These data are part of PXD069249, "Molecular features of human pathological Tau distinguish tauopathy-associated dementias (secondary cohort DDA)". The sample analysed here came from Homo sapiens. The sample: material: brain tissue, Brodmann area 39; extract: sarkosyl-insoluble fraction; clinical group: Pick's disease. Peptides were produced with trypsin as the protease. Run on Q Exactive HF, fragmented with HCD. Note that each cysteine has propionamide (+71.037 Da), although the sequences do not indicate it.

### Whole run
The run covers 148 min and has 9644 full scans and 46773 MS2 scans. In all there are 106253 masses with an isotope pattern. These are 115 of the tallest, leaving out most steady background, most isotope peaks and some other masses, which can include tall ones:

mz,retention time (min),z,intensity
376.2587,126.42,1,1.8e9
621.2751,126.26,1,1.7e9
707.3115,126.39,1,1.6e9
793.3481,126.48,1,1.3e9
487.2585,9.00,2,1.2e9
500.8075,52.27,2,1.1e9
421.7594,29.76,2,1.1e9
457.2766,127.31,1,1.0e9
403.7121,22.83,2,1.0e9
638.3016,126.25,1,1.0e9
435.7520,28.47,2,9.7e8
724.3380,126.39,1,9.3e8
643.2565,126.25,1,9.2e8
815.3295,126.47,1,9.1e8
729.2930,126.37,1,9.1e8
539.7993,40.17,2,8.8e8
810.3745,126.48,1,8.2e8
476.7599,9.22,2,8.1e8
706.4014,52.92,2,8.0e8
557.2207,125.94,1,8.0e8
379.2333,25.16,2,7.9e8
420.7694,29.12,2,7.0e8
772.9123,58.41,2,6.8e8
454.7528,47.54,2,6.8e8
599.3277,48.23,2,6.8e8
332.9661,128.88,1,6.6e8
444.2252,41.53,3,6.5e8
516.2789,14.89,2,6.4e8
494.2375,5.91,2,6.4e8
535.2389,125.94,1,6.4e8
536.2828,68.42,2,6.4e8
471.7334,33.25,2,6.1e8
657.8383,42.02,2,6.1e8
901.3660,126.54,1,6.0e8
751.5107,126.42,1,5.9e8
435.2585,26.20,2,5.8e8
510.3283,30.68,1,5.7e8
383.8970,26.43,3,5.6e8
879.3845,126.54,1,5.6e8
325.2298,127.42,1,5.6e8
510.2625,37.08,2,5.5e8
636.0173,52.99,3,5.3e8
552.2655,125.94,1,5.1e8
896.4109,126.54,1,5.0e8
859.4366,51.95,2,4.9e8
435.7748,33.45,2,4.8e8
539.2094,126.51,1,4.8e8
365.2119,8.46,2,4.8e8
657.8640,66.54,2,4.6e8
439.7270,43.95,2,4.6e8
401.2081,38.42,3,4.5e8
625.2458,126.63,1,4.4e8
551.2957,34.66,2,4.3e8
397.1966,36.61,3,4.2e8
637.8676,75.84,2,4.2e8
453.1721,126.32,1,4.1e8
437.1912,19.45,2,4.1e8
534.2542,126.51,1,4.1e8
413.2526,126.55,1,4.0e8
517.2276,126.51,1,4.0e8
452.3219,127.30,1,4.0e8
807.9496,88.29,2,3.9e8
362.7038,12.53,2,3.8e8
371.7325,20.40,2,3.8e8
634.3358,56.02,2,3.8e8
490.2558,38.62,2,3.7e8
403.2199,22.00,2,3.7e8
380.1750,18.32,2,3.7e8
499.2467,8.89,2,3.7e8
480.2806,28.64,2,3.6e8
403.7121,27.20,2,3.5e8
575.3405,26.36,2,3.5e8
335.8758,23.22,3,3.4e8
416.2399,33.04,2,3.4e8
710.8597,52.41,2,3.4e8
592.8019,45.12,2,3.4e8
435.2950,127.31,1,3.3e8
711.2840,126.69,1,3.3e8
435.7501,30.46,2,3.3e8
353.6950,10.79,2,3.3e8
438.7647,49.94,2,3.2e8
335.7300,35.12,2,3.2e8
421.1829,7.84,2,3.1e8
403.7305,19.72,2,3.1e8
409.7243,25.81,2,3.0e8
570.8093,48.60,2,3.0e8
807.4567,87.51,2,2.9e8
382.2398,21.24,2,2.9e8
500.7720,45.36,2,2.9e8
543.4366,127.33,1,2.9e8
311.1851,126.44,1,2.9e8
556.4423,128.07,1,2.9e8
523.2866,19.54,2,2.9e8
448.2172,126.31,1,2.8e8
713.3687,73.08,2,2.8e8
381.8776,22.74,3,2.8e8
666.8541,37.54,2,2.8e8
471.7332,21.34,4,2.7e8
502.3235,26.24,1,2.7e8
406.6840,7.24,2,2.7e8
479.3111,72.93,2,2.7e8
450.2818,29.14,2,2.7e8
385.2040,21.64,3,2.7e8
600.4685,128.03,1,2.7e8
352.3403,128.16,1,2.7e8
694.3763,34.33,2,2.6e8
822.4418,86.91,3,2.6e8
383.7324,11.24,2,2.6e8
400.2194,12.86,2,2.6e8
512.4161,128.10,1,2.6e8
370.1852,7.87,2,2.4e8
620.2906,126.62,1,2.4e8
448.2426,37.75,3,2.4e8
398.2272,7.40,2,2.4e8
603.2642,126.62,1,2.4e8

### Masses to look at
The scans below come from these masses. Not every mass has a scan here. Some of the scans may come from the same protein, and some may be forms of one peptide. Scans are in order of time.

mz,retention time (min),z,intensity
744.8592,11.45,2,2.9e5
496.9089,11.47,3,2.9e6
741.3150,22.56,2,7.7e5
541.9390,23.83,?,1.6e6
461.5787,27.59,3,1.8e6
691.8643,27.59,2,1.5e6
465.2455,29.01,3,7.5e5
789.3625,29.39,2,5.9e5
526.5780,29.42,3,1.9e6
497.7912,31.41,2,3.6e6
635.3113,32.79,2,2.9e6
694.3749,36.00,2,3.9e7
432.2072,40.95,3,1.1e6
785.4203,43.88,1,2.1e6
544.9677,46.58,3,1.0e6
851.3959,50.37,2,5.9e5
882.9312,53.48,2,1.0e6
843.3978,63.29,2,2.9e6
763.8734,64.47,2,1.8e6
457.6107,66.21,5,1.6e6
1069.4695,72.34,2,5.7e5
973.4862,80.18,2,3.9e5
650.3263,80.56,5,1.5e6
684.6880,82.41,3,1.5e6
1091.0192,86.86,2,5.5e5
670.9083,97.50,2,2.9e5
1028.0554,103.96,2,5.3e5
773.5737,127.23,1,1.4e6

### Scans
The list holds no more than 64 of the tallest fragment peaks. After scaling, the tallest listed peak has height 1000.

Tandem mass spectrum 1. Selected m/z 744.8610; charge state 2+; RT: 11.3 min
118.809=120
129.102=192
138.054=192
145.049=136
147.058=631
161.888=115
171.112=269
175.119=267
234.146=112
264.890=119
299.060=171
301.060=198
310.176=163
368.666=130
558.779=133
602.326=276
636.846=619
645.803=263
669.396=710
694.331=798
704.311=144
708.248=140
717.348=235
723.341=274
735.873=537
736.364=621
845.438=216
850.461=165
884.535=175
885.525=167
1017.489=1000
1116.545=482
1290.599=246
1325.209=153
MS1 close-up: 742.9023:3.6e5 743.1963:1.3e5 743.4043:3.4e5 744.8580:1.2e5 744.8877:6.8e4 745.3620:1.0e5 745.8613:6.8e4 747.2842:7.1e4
Matched peaks: 175.119 is y1+; 602.326 is y6+; 717.348 is y7+; 845.438 is y8+; 1017.489 is y10+; 1116.545 is y11+; 558.779 is y11++; 1290.599 is y12+; 645.803 is y12++; 694.331 is y13++; 171.112 is a2+
Match: TPCVGDKDSSPGVR
Confidence in the match: secure

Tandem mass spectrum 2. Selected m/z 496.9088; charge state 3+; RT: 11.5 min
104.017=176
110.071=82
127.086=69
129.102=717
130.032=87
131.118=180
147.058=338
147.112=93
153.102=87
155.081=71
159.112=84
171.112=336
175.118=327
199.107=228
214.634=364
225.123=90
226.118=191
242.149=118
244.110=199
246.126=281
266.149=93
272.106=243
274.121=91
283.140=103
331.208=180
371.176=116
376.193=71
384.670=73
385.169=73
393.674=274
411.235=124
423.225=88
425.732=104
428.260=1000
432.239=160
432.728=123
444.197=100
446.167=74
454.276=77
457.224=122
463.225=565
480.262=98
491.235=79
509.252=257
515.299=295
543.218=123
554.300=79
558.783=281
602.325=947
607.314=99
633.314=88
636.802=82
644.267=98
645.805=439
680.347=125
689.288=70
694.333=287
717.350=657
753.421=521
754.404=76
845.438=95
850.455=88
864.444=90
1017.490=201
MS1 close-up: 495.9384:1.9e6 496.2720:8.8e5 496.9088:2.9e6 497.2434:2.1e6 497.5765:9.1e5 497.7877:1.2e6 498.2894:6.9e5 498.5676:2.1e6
Same neutral mass as scan 1, at another charge and at about the same time. The peaks in common include scan 1's y1+, y6+, y7+, y8+, y10+, y11++, y12++ and y13++.
Matched peaks: 175.118 is y1+; 331.208 is y3+; 428.260 is y4+; 214.634 is y4++; 602.325 is y6+; 717.350 is y7+; 845.438 is y8+; 423.225 is y8++; 1017.490 is y10+; 509.252 is y10++; 558.783 is y11++; 645.805 is y12++; 694.333 is y13++; 463.225 is y13+++; 199.107 is b2+; 644.267 is b6+; 444.197 is b8++; 411.235 is y4-NH3+; 636.802 is y12-H2O++; 171.112 is a2+; 491.235 is prec-NH3+++; 127.086 is int PG-CO; 155.081 is int PG; 244.110 is int PC-CO; 246.126 is int CV-CO; 272.106 is int PC; 274.121 is int CV; 371.176 is int PCV; 446.167 is int CVGD; 543.218 is int PCVGD
Match: TPCVGDKDSSPGVR
Confidence in the match: secure

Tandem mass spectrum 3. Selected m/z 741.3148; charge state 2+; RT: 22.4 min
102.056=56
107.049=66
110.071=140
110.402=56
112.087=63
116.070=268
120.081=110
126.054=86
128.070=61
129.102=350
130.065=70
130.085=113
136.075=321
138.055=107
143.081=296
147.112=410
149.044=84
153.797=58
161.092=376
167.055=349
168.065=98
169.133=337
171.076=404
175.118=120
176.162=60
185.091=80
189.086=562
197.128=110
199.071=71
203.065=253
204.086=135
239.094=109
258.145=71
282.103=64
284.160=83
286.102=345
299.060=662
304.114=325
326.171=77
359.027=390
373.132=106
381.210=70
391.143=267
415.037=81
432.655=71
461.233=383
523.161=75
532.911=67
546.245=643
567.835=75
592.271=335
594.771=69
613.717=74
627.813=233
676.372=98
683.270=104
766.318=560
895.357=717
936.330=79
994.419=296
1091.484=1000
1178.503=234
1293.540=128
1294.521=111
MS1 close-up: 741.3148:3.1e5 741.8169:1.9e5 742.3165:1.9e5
Matched peaks: 147.112 is y1+; 461.233 is y4+; 592.271 is y5+; 766.318 is y6+; 895.357 is y7+; 994.419 is y8+; 1091.484 is y9+; 546.245 is y9++; 1178.503 is y10+; 1293.540 is y11+; 189.086 is b2+; 304.114 is b3+; 391.143 is b4+; 129.102 is y1-H2O+; 130.085 is y1-NH3+; 258.145 is y2-H2O+; 171.076 is b2-H2O+; 286.102 is b3-H2O+; 373.132 is b4-H2O+; 161.092 is a2+; 169.133 is int PV-CO; 185.091 is int SP; 197.128 is int PV; 203.065 is int DS; 284.160 is int SPV; 326.171 is int PVE; 102.056 is imm(E)
Match: STDSPVECMGQEK
Confidence in the match: secure

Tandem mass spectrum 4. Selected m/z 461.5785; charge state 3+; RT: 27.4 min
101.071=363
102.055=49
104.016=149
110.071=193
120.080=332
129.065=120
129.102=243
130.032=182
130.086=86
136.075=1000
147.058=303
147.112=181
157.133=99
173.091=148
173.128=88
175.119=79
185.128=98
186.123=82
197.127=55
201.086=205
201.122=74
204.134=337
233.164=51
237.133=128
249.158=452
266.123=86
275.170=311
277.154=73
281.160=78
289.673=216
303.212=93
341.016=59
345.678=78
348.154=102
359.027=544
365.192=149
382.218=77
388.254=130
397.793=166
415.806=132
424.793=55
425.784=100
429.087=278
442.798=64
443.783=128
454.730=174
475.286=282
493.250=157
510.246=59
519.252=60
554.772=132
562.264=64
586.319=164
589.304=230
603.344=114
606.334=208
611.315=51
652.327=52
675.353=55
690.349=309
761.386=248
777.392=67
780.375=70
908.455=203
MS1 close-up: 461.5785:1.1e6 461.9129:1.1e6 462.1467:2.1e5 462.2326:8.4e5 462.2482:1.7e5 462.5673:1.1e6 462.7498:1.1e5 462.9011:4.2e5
Matched peaks: 147.112 is y1+; 204.134 is y2+; 275.170 is y3+; 388.254 is y4+; 475.286 is y5+; 603.344 is y6+; 777.392 is y7+; 129.065 is b2+; 365.192 is b4+; 493.250 is b5+; 606.334 is b6+; 780.375 is b7+; 129.102 is y1-H2O+; 130.086 is y1-NH3+; 186.123 is y2-H2O+; 586.319 is y6-NH3+; 589.304 is b6-NH3+; 101.071 is a2+; 110.071 is imm(H)
Match: GAVHQLCQSLAGK
Confidence in the match: secure

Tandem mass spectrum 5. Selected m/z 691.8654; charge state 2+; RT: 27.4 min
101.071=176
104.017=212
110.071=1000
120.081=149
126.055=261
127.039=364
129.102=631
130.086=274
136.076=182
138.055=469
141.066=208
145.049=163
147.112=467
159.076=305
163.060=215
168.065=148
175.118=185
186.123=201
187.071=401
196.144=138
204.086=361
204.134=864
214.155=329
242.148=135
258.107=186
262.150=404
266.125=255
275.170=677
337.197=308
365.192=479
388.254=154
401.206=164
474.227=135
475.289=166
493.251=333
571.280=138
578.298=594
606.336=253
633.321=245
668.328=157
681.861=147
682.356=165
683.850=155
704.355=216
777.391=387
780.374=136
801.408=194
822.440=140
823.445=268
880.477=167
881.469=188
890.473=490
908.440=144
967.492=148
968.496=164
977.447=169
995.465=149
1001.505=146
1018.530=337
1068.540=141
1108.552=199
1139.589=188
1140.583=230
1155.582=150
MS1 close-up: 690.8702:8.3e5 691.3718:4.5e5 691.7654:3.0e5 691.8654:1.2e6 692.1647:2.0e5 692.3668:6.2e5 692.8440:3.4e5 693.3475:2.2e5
The same neutral mass as scan 4, in a different charge state and at about the same time. Shared peaks include scan 4's b6+, b7+, y1+, y2+, y3+, y4+, y5+ and y7+.
Matched peaks: 147.112 is y1+; 204.134 is y2+; 275.170 is y3+; 388.254 is y4+; 475.289 is y5+; 777.391 is y7+; 890.473 is y8+; 1018.530 is y9+; 1155.582 is y10+; 578.298 is y10++; 365.192 is b4+; 493.251 is b5+; 606.336 is b6+; 780.374 is b7+; 908.440 is b8+; 995.465 is b9+; 1108.552 is b10+; 129.102 is y1-H2O+; 130.086 is y1-NH3+; 186.123 is y2-H2O+; 1001.505 is y9-NH3+; 977.447 is b9-H2O+; 101.071 is a2+; 337.197 is a4+; 214.155 is int QL-CO; 242.148 is int QL; 266.125 is int HQ; 110.071 is imm(H)
Match: GAVHQLCQSLAGK
Confidence in the match: secure

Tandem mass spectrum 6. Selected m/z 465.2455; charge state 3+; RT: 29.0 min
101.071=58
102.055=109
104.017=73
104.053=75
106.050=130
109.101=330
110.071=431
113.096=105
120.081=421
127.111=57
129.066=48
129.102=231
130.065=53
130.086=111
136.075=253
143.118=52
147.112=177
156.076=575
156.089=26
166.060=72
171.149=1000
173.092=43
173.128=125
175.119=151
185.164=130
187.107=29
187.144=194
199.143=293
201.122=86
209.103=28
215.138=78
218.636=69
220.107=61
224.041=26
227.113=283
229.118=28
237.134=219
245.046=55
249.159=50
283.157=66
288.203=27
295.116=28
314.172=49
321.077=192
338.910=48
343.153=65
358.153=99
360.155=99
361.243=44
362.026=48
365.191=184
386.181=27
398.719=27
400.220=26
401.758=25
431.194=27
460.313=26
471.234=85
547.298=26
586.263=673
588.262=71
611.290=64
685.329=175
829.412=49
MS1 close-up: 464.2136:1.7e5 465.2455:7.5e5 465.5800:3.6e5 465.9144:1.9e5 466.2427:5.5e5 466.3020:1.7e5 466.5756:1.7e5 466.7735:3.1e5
Matched peaks: 106.050 is y1+; 829.412 is y7+; 237.134 is b2+; 365.191 is b3+; 283.157 is b5++; 201.122 is y2-H2O+; 547.298 is b5-H2O+; 101.071 is imm(Q); 110.071 is imm(H); 120.081 is imm(F)
Match: VHQVTPQTHFIS
Confidence in the match: probable

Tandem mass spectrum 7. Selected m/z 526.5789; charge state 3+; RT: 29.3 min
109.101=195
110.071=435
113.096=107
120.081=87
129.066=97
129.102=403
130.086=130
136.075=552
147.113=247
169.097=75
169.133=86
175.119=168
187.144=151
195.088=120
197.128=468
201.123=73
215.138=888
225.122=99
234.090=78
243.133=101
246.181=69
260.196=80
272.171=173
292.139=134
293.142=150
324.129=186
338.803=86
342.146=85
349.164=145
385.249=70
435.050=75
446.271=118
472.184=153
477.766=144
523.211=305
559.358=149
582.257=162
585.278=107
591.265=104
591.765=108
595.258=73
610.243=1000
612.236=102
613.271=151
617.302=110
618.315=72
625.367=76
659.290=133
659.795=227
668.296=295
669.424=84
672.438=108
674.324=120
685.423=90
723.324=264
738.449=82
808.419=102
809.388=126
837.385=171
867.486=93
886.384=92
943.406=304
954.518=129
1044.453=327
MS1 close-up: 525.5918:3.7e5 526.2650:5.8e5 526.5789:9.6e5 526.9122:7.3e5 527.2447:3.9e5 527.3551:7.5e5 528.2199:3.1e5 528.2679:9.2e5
Matched peaks: 175.119 is y1+; 349.164 is y2+; 523.211 is y3+; 610.243 is y4+; 723.324 is y5+; 886.384 is y6+; 943.406 is y7+; 1044.453 is y8+; 591.265 is y9++; 668.296 is y11++; 243.133 is b2+; 582.257 is y9-H2O++; 659.290 is y11-H2O++; 659.795 is y11-NH3++; 225.122 is b2-H2O+; 617.302 is b6-H2O+; 674.324 is b7-H2O+; 837.385 is b8-H2O+; 215.138 is a2+; 195.088 is int GH; 201.123 is int LS; 292.139 is int PGH; 613.271 is int PGHTGY; 110.071 is imm(H); 136.075 is imm(Y); 591.765 is y9++ isotope
Match: ELPGHTGYLSCCR
Confidence in the match: secure

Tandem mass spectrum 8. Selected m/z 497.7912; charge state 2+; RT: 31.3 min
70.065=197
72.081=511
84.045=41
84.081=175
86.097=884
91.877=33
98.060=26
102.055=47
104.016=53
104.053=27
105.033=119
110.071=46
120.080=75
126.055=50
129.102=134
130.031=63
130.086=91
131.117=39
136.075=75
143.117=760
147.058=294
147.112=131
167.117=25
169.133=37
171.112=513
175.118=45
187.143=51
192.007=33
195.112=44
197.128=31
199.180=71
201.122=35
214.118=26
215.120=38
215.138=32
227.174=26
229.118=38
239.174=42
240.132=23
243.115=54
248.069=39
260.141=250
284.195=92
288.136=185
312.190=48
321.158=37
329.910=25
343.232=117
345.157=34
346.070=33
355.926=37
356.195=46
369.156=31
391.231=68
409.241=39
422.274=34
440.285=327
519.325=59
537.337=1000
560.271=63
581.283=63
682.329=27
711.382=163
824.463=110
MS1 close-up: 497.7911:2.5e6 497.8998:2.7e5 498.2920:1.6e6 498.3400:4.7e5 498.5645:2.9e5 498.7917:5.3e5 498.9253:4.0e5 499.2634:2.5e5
Matched peaks: 147.112 is y1+; 343.232 is y3+; 440.285 is y4+; 537.337 is y5+; 711.382 is y6+; 356.195 is y6++; 824.463 is y7+; 171.112 is b2+; 284.195 is b3+; 129.102 is y1-H2O+; 130.086 is y1-NH3+; 422.274 is y4-H2O+; 143.117 is a2+; 167.117 is int PP-CO; 169.133 is int PV-CO; 195.112 is int PP; 197.128 is int PV; 260.141 is int LC-CO; 288.136 is int LC; 369.156 is int CPP; 391.231 is int PPPV; 70.065 is imm(P); 72.081 is imm(V); 84.081 is imm(K-NH3); 86.097 is imm(L/I)
Match: AVLCPPPVK
Confidence in the match: secure

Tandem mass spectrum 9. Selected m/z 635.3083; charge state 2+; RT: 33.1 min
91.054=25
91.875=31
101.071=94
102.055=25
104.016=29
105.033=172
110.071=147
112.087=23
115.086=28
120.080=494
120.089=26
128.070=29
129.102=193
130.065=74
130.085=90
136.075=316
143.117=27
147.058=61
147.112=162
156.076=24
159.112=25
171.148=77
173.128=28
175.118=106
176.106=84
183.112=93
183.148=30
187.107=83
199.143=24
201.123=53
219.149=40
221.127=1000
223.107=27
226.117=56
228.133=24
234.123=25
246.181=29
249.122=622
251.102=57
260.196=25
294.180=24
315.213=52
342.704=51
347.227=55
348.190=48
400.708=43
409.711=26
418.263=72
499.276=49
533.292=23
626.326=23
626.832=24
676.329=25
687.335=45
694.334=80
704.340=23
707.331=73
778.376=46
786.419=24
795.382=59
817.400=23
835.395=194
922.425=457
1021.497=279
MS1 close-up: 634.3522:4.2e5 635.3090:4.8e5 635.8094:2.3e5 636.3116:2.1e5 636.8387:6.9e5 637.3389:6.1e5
Matched peaks: 147.112 is y1+; 260.196 is y2+; 347.227 is y3+; 418.263 is y4+; 533.292 is y5+; 707.331 is y6+; 778.376 is y7+; 835.395 is y8+; 922.425 is y9+; 1021.497 is y10+; 249.122 is b2+; 348.190 is b3+; 129.102 is y1-H2O+; 130.085 is y1-NH3+; 221.127 is a2+; 159.112 is int VS-CO; 173.128 is int SI-CO; 183.112 is int SI-H2O; 187.107 is int VS; 201.123 is int SI; 120.080 is imm(F)
Match: TFVSGACDASIK
Confidence in the match: secure

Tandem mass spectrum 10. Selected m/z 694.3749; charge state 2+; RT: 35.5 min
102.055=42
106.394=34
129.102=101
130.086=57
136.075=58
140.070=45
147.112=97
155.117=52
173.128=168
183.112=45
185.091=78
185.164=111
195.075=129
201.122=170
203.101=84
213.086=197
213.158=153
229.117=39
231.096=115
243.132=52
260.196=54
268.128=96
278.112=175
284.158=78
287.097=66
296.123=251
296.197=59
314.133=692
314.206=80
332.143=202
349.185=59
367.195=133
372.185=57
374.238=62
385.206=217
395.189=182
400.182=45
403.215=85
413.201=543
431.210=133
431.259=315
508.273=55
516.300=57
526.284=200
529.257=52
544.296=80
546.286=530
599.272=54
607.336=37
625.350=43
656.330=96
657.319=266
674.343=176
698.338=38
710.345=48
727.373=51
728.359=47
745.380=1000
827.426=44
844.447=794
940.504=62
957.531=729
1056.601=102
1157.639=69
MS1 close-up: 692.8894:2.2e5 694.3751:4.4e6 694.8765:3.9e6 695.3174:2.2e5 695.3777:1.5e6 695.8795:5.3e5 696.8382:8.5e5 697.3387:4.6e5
Matched peaks: 844.447 is y7+; 957.531 is y8+; 243.132 is b2+; 431.210 is b4+; 544.296 is b5+; 698.338 is y6-H2O+; 827.426 is y7-NH3+; 940.504 is y8-NH3+; 413.201 is b4-H2O+; 526.284 is b5-H2O+; 102.055 is a1+; 403.215 is a4+; 516.300 is a5+
Match: EITSLKEHFGAR
Confidence in the match: uncertain

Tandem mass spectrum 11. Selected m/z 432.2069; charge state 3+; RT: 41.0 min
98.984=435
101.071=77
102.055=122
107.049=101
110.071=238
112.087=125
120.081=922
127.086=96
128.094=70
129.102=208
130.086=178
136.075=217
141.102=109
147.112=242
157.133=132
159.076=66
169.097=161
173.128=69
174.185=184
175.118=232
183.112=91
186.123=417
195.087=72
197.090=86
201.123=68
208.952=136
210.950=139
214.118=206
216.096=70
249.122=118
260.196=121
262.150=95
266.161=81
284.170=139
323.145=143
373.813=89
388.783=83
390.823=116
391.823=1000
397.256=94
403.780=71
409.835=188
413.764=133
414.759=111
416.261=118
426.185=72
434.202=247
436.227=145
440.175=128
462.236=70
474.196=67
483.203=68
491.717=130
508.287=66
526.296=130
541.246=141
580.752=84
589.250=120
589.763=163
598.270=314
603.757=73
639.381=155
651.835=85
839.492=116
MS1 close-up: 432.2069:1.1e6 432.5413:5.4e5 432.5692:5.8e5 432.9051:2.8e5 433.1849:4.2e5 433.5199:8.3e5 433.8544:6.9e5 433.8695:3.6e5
Matched peaks: 175.118 is y1+; 416.261 is y4+; 434.202 is y9++; 491.717 is y10++; 541.246 is y11++; 598.270 is y12++; 214.118 is b2+; 483.203 is y10-NH3++; 197.090 is b2-NH3+; 186.123 is a2+; 112.087 is imm(R-NH3)
Match: VNVDAVGGEALGR with a calcium ion in place of two protons (+37.947 Da); the site is not settled
Confidence in the match: probable

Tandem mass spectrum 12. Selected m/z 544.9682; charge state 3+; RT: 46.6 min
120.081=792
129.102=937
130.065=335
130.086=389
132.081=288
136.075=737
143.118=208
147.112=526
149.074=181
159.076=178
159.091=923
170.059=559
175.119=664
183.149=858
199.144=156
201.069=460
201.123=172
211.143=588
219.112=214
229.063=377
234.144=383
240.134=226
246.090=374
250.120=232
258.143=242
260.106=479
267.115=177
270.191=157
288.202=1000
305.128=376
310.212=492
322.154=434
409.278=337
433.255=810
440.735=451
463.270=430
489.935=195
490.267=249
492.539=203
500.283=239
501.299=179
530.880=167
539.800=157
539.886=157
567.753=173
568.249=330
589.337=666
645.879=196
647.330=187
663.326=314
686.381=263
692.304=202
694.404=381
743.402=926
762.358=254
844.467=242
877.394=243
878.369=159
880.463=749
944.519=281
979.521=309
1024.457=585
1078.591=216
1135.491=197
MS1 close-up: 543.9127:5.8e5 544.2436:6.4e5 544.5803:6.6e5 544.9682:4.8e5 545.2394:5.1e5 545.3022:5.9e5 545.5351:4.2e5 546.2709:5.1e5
Matched peaks: 147.112 is y1+; 234.144 is y2+; 501.299 is y5+; 686.381 is y8+; 743.402 is y9+; 880.463 is y10+; 440.735 is y10++; 979.521 is y11+; 490.267 is y11++; 1078.591 is y12+; 539.800 is y12++; 589.337 is y13++; 645.879 is y14++; 694.404 is y15++; 463.270 is y15+++; 246.090 is b2+; 129.102 is y1-H2O+; 130.086 is y1-NH3+; 229.063 is b2-NH3+; 310.212 is int PIV; 409.278 is int PIVV
Match: MNPIVVVHGGGAGPISK
Confidence in the match: secure

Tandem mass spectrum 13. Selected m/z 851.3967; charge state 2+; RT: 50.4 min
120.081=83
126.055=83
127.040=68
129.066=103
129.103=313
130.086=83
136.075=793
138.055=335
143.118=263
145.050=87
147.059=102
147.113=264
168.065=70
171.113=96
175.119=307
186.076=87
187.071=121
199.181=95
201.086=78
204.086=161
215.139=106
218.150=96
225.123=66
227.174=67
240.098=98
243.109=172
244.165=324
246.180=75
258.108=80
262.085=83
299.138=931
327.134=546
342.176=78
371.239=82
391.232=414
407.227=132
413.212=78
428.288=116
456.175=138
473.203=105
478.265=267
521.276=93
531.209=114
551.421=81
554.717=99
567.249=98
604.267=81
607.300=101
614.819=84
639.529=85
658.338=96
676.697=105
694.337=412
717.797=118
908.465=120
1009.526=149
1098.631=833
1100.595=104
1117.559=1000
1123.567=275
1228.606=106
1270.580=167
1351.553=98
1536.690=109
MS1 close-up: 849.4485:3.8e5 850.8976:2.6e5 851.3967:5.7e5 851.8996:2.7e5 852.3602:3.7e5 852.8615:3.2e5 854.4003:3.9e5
Matched peaks: 147.113 is y1+; 391.232 is y3+; 478.265 is y4+; 607.300 is y5+; 694.337 is y6+; 908.465 is y8+; 1009.526 is y9+; 1123.567 is y10+; 1270.580 is y11+; 171.113 is b2+; 129.103 is y1-H2O+; 130.086 is y1-NH3+; 143.118 is a2+; 120.081 is imm(F)
Match: GISCM(+15.99)NTTLSESPFK
Confidence in the match: secure

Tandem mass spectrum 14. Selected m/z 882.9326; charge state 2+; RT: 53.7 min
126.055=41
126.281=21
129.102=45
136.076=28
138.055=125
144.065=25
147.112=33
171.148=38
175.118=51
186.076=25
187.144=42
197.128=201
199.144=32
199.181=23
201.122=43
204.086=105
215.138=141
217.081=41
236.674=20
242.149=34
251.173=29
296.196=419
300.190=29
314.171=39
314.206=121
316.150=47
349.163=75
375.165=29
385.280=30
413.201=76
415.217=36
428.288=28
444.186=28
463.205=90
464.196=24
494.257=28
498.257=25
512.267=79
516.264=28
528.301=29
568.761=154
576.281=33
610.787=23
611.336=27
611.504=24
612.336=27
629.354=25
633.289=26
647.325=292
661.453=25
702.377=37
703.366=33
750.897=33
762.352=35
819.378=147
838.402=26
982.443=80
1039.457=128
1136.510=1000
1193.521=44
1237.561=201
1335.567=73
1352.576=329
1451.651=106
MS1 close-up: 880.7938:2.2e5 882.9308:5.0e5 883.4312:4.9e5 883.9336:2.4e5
Matched peaks: 175.118 is y1+; 349.163 is y2+; 463.205 is y3+; 647.325 is y5+; 762.352 is y6+; 819.378 is y7+; 982.443 is y8+; 1039.457 is y9+; 1136.510 is y10+; 568.761 is y10++; 1237.561 is y11+; 1352.576 is y12+; 1451.651 is y13+; 215.138 is b2+; 314.206 is b3+; 528.301 is b5+; 629.354 is b6+; 1335.567 is y12-NH3+; 197.128 is b2-H2O+; 296.196 is b3-H2O+; 611.336 is b6-H2O+; 187.144 is a2+; 171.148 is int VV-CO; 199.144 is int VV; 201.122 is int TV; 217.081 is int DT; 300.190 is int TVV; 314.171 is int VVD; 316.150 is int VDT; 375.165 is int PGYG; 413.201 is int VDTP; 415.217 is int TVVD; 136.076 is imm(Y)
Match: LTVVDTPGYGDAINCR
Confidence in the match: secure

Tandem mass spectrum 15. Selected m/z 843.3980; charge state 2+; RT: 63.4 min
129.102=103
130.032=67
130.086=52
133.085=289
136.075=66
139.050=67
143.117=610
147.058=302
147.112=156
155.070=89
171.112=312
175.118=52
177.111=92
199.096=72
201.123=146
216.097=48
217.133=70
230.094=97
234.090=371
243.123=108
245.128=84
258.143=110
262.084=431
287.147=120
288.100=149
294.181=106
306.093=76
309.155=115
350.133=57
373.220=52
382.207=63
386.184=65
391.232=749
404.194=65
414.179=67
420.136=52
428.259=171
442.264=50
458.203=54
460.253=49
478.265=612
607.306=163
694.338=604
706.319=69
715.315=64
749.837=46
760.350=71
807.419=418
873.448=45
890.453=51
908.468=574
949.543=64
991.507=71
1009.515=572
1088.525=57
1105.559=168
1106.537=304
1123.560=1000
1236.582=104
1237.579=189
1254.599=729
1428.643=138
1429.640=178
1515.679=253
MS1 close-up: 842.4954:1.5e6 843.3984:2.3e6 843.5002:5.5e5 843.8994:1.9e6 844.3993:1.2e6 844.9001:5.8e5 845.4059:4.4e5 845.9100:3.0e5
Compared with scan 13, the neutral mass is about 16.00 Da lighter. Recurring here: that scan's y1+, y3+, y4+, y5+, y6+, y8+, y9+ and y10+. Shifted by that mass: scan 13's y11+ to 1254.599.
Matched peaks: 147.112 is y1+; 294.181 is y2+; 391.232 is y3+; 478.265 is y4+; 607.306 is y5+; 694.338 is y6+; 807.419 is y7+; 908.468 is y8+; 1009.515 is y9+; 1123.560 is y10+; 1254.599 is y11+; 1428.643 is y12+; 1515.679 is y13+; 171.112 is b2+; 258.143 is b3+; 129.102 is y1-H2O+; 130.086 is y1-NH3+; 373.220 is y3-H2O+; 460.253 is y4-H2O+; 890.453 is y8-H2O+; 991.507 is y9-H2O+; 1106.537 is y10-NH3+; 1236.582 is y11-H2O+; 1237.579 is y11-NH3+; 414.179 is b4-H2O+; 143.117 is a2+; 201.123 is int IS; 216.097 is int NT; 217.133 is int PF-CO; 234.090 is int SC-CO; 245.128 is int PF; 262.084 is int SC; 306.093 is int CM; 420.136 is int CMN; 1429.640 is y12+ isotope
Match: GISCMNTTLSESPFK
Confidence in the match: secure

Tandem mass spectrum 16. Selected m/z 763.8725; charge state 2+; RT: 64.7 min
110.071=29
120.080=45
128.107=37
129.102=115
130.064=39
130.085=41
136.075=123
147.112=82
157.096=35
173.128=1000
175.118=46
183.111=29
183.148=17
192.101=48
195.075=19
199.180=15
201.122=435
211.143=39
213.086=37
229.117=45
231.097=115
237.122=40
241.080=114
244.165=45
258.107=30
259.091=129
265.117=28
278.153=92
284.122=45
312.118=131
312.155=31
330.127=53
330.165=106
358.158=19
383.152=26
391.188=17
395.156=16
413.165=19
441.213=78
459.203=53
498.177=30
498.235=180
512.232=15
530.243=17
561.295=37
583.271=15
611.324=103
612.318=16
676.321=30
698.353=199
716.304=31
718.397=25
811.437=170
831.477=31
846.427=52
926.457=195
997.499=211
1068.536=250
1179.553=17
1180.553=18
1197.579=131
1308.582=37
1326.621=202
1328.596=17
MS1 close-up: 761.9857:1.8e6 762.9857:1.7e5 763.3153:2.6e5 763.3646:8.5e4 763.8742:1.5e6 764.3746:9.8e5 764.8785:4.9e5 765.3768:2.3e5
Matched peaks: 147.112 is y1+; 278.153 is y2+; 441.213 is y3+; 498.235 is y4+; 611.324 is y5+; 698.353 is y6+; 811.437 is y7+; 926.457 is y8+; 997.499 is y9+; 1068.536 is y10+; 1197.579 is y11+; 1326.621 is y12+; 201.122 is b2+; 330.165 is b3+; 459.203 is b4+; 530.243 is b5+; 716.304 is b7+; 129.102 is y1-H2O+; 130.085 is y1-NH3+; 1179.553 is y11-H2O+; 1180.553 is y11-NH3+; 183.111 is b2-H2O+; 312.155 is b3-H2O+; 512.232 is b5-H2O+; 583.271 is b6-H2O+; 173.128 is a2+; 229.117 is int VE; 231.097 is int EE-CO; 241.080 is int EE-H2O; 258.107 is int AAD; 259.091 is int EE; 312.118 is int EEA-H2O; 330.127 is int EEA; 358.158 is int VEE; 136.075 is imm(Y)
Match: TVEEAADLSLGYMK
Confidence in the match: secure

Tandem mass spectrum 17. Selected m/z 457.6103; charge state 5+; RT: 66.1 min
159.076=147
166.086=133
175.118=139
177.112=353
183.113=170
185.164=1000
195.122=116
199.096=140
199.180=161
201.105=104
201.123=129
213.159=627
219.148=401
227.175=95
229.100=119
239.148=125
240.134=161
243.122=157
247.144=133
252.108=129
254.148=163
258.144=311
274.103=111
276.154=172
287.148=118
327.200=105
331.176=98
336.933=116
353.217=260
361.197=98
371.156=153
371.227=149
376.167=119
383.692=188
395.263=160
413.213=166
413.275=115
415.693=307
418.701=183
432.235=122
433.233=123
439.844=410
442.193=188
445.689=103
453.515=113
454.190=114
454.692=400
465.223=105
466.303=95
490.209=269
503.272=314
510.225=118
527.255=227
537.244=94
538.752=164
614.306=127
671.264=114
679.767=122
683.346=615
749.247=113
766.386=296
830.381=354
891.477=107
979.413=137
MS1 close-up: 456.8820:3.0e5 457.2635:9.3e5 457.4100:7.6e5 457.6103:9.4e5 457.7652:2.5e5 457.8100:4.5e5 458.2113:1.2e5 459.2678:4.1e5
Matched peaks: nothing assigned
Match: unassigned

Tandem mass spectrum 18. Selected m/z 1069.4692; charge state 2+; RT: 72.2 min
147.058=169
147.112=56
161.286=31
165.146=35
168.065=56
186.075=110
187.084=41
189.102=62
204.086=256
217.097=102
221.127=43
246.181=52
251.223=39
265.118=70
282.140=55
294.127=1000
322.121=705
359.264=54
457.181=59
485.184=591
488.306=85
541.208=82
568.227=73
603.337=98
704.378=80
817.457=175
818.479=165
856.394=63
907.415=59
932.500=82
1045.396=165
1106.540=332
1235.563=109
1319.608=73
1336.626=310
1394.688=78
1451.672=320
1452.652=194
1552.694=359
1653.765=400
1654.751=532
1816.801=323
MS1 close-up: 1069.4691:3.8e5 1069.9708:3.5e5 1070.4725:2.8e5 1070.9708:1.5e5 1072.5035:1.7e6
Matched peaks: 147.112 is y1+; 246.181 is y2+; 359.264 is y3+; 488.306 is y4+; 603.337 is y5+; 704.378 is y6+; 817.457 is y7+; 932.500 is y8+; 1106.540 is y9+; 1235.563 is y10+; 1336.626 is y11+; 1451.672 is y12+; 1552.694 is y13+; 1653.765 is y14+; 1816.801 is y15+; 322.121 is b2+; 485.184 is b3+; 1319.608 is y11-NH3+; 568.227 is b4-H2O+; 147.058 is a1+; 294.127 is a2+; 265.118 is int YT
Match: CFYTTDTECDLTDEIVK
Confidence in the match: secure

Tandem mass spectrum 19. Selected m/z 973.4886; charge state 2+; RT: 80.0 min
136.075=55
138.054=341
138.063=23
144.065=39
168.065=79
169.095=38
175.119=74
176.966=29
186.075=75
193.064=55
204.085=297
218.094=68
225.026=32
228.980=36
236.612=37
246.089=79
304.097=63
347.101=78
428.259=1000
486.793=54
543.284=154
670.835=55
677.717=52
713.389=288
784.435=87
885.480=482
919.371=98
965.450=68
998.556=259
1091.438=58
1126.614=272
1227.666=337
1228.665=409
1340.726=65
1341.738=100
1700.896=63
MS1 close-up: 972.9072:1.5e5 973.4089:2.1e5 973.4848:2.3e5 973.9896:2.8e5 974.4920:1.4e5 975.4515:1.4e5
Matched peaks: 175.119 is y1+; 428.259 is y4+; 543.284 is y5+; 713.389 is y7+; 784.435 is y8+; 885.480 is y9+; 998.556 is y10+; 1126.614 is y11+; 1227.666 is y12+; 1340.726 is y13+; 1700.896 is y17+; 246.089 is b2+; 218.094 is a2+; 347.101 is int CGD; 1228.665 is y12+ isotope; 1341.738 is y13+ isotope
Match: ACGDSTLTQITAGLDPVGR
Confidence in the match: secure

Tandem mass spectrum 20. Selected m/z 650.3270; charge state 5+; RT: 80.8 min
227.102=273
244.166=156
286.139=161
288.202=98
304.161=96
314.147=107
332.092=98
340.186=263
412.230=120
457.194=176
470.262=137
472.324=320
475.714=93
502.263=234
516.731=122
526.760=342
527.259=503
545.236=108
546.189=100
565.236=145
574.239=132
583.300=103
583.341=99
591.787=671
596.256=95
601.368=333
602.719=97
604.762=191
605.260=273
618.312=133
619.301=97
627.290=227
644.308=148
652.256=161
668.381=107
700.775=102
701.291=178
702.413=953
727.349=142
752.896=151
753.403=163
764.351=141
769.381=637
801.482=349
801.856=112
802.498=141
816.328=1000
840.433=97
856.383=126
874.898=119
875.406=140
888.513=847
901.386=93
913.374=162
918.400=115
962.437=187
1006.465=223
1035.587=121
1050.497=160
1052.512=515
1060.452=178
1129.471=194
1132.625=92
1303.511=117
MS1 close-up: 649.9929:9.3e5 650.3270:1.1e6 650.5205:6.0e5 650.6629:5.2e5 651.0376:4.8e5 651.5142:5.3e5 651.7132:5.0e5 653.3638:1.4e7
Matched peaks: 412.230 is y3+; 769.381 is y12++; 856.383 is y21+++; 470.262 is b5+; 583.341 is b6+
Match: AIVDALPPPCESACTVPTDVDKWFHHQK via the M+1 peak
Confidence in the match: uncertain

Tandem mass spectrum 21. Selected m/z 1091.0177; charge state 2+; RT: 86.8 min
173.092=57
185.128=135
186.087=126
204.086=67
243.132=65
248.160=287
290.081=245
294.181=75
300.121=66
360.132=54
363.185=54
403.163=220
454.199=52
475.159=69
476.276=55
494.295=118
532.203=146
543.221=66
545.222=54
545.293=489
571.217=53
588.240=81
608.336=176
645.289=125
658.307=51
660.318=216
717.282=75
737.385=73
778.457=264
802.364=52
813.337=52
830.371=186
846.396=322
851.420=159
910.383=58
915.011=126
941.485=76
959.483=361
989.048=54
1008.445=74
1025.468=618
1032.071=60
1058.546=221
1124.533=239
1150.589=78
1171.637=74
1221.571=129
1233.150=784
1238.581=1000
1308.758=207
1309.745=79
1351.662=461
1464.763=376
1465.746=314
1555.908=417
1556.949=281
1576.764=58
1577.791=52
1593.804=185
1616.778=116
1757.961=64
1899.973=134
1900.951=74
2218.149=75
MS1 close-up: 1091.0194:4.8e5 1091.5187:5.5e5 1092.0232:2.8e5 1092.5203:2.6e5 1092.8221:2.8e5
Matched peaks: 294.181 is y2+; 494.295 is y4+; 608.336 is y5+; 737.385 is y6+; 851.420 is y7+; 1025.468 is y8+; 1124.533 is y9+; 1238.581 is y10+; 1351.662 is y11+; 1464.763 is y12+; 1593.804 is y13+; 186.087 is b2+; 360.132 is b3+; 475.159 is b4+; 588.240 is b5+; 717.282 is b6+; 830.371 is b7+; 1008.445 is y8-NH3+; 1221.571 is y10-NH3+; 1576.764 is y13-NH3+; 571.217 is b5-NH3+; 813.337 is b7-NH3+; 403.163 is int CDL; 532.203 is int CDLE
Match: GQCDLELINVCNENSLFK
Confidence in the match: secure

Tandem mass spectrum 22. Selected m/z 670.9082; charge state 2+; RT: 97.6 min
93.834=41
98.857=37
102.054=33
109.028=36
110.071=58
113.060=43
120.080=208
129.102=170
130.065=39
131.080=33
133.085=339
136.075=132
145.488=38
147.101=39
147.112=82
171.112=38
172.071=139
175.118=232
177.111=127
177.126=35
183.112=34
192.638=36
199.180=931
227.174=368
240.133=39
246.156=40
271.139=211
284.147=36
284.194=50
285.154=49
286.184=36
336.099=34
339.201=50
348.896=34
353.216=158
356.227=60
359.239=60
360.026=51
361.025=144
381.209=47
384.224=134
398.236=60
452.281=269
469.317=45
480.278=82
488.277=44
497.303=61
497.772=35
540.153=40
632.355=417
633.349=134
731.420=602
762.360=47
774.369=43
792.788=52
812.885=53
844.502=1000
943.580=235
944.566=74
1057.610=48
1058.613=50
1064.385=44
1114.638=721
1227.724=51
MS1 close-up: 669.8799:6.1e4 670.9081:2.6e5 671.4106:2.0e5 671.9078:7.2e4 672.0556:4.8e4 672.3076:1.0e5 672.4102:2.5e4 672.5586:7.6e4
Matched peaks: 175.118 is y1+; 246.156 is y2+; 359.239 is y3+; 632.355 is y5+; 731.420 is y6+; 844.502 is y7+; 943.580 is y8+; 1057.610 is y9+; 1114.638 is y10+; 1227.724 is y11+; 227.174 is b2+; 284.194 is b3+; 398.236 is b4+; 497.303 is b5+; 381.209 is b4-NH3+; 480.278 is b5-NH3+; 199.180 is a2+; 171.112 is int LG; 172.071 is int GN; 271.139 is int GNV; 285.154 is int LGN; 384.224 is int LGNV; 1058.613 is y9+ isotope
Match: LLGNVLVCVLAR
Confidence in the match: secure

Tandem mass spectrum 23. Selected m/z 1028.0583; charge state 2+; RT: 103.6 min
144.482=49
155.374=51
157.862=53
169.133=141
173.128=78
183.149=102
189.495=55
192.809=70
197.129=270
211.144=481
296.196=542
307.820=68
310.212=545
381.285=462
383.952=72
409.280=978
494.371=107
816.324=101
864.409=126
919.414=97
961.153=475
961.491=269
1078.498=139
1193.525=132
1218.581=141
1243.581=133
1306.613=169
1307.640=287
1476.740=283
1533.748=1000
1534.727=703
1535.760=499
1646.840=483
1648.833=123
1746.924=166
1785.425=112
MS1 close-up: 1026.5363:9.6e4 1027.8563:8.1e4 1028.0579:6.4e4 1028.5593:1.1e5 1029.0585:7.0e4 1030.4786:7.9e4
Matched peaks: 864.409 is y7+; 1078.498 is y9+; 1193.525 is y10+; 1306.613 is y11+; 1476.740 is y13+; 1533.748 is y14+; 1646.840 is y15+; 211.144 is b2+; 310.212 is b3+; 409.280 is b4+; 183.149 is a2+; 381.285 is a4+; 169.133 is int PV-CO; 197.129 is int PV; 296.196 is int PVV
Match: LPVVIGGLLDVDCSEDVIK
Confidence in the match: secure

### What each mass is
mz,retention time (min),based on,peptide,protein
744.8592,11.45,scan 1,TPCVGDKDSSPGVR,ACAN
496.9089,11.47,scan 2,TPCVGDKDSSPGVR,ACAN
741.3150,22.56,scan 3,STDSPVECMGQEK,F3
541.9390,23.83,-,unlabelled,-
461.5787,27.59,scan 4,GAVHQLCQSLAGK,QDPR
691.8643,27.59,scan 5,GAVHQLCQSLAGK,QDPR
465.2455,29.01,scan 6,VHQVTPQTHFIS,PITHD1
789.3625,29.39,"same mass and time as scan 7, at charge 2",ELPGHTGYLSCCR,GNB2 (or a close relative)
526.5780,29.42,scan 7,ELPGHTGYLSCCR,GNB2 (or a close relative)
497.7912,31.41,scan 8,AVLCPPPVK,RAC1 (or a close relative)
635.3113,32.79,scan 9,TFVSGACDASIK,GNB2
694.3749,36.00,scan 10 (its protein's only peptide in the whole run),EITSLKEHFGAR (uncertain),"CLIP1, if the peptide is right (rests on one peptide)"
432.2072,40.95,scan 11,"VNVDAVGGEALGR and a calcium ion in place of two protons (+37.947 Da), position not fixed by the fragments",HBD (or a close relative)
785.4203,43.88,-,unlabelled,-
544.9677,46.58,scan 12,MNPIVVVHGGGAGPISK,ASRGL1
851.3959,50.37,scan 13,GISCM(+15.99)NTTLSESPFK,PPA1
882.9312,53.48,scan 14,LTVVDTPGYGDAINCR,SEPTIN2
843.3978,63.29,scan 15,GISCMNTTLSESPFK,PPA1
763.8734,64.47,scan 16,TVEEAADLSLGYMK,ASRGL1
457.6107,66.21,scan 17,unlabelled,-
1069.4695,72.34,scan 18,CFYTTDTECDLTDEIVK,F3
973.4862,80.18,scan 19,ACGDSTLTQITAGLDPVGR,GNB2
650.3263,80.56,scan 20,AIVDALPPPCESACTVPTDVDKWFHHQK via the M+1 peak (uncertain),"PPA1, if the peptide is right"
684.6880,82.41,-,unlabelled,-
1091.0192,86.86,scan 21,GQCDLELINVCNENSLFK,CLTC
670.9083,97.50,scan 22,LLGNVLVCVLAR,HBD (or a close relative)
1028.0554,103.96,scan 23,LPVVIGGLLDVDCSEDVIK,CLTC
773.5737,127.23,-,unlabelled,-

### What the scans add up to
- Scans 3 and 18: 2 peptides of Tissue factor (F3, P13726). These scans cover residues 81-97 and 234-246 of its 295 residues.
- Scans 7, 9 and 19: 3 peptides of Guanine nucleotide-binding protein G(I)/G(S)/G(T) subunit beta-2 (GNB2, P62879). These scans cover residues 24-42, 138-150 and 198-209 of its 340 residues. 1 of the peptides could also come from a close relative.
- Scans 11 and 22: 2 peptides of Hemoglobin subunit delta (HBD, P02042). These scans cover residues 19-31 and 106-117 of its 147 residues.
- Scans 12 and 16: 2 peptides of Isoaspartyl peptidase/L-asparaginase (ASRGL1, Q7L266). These scans cover residues 1-17 and 243-256 of its 308 residues.
- Scans 21 and 23: 2 peptides of Clathrin heavy chain 1 (CLTC, Q00610). These scans cover residues 812-830 and 924-941 of its 1675 residues.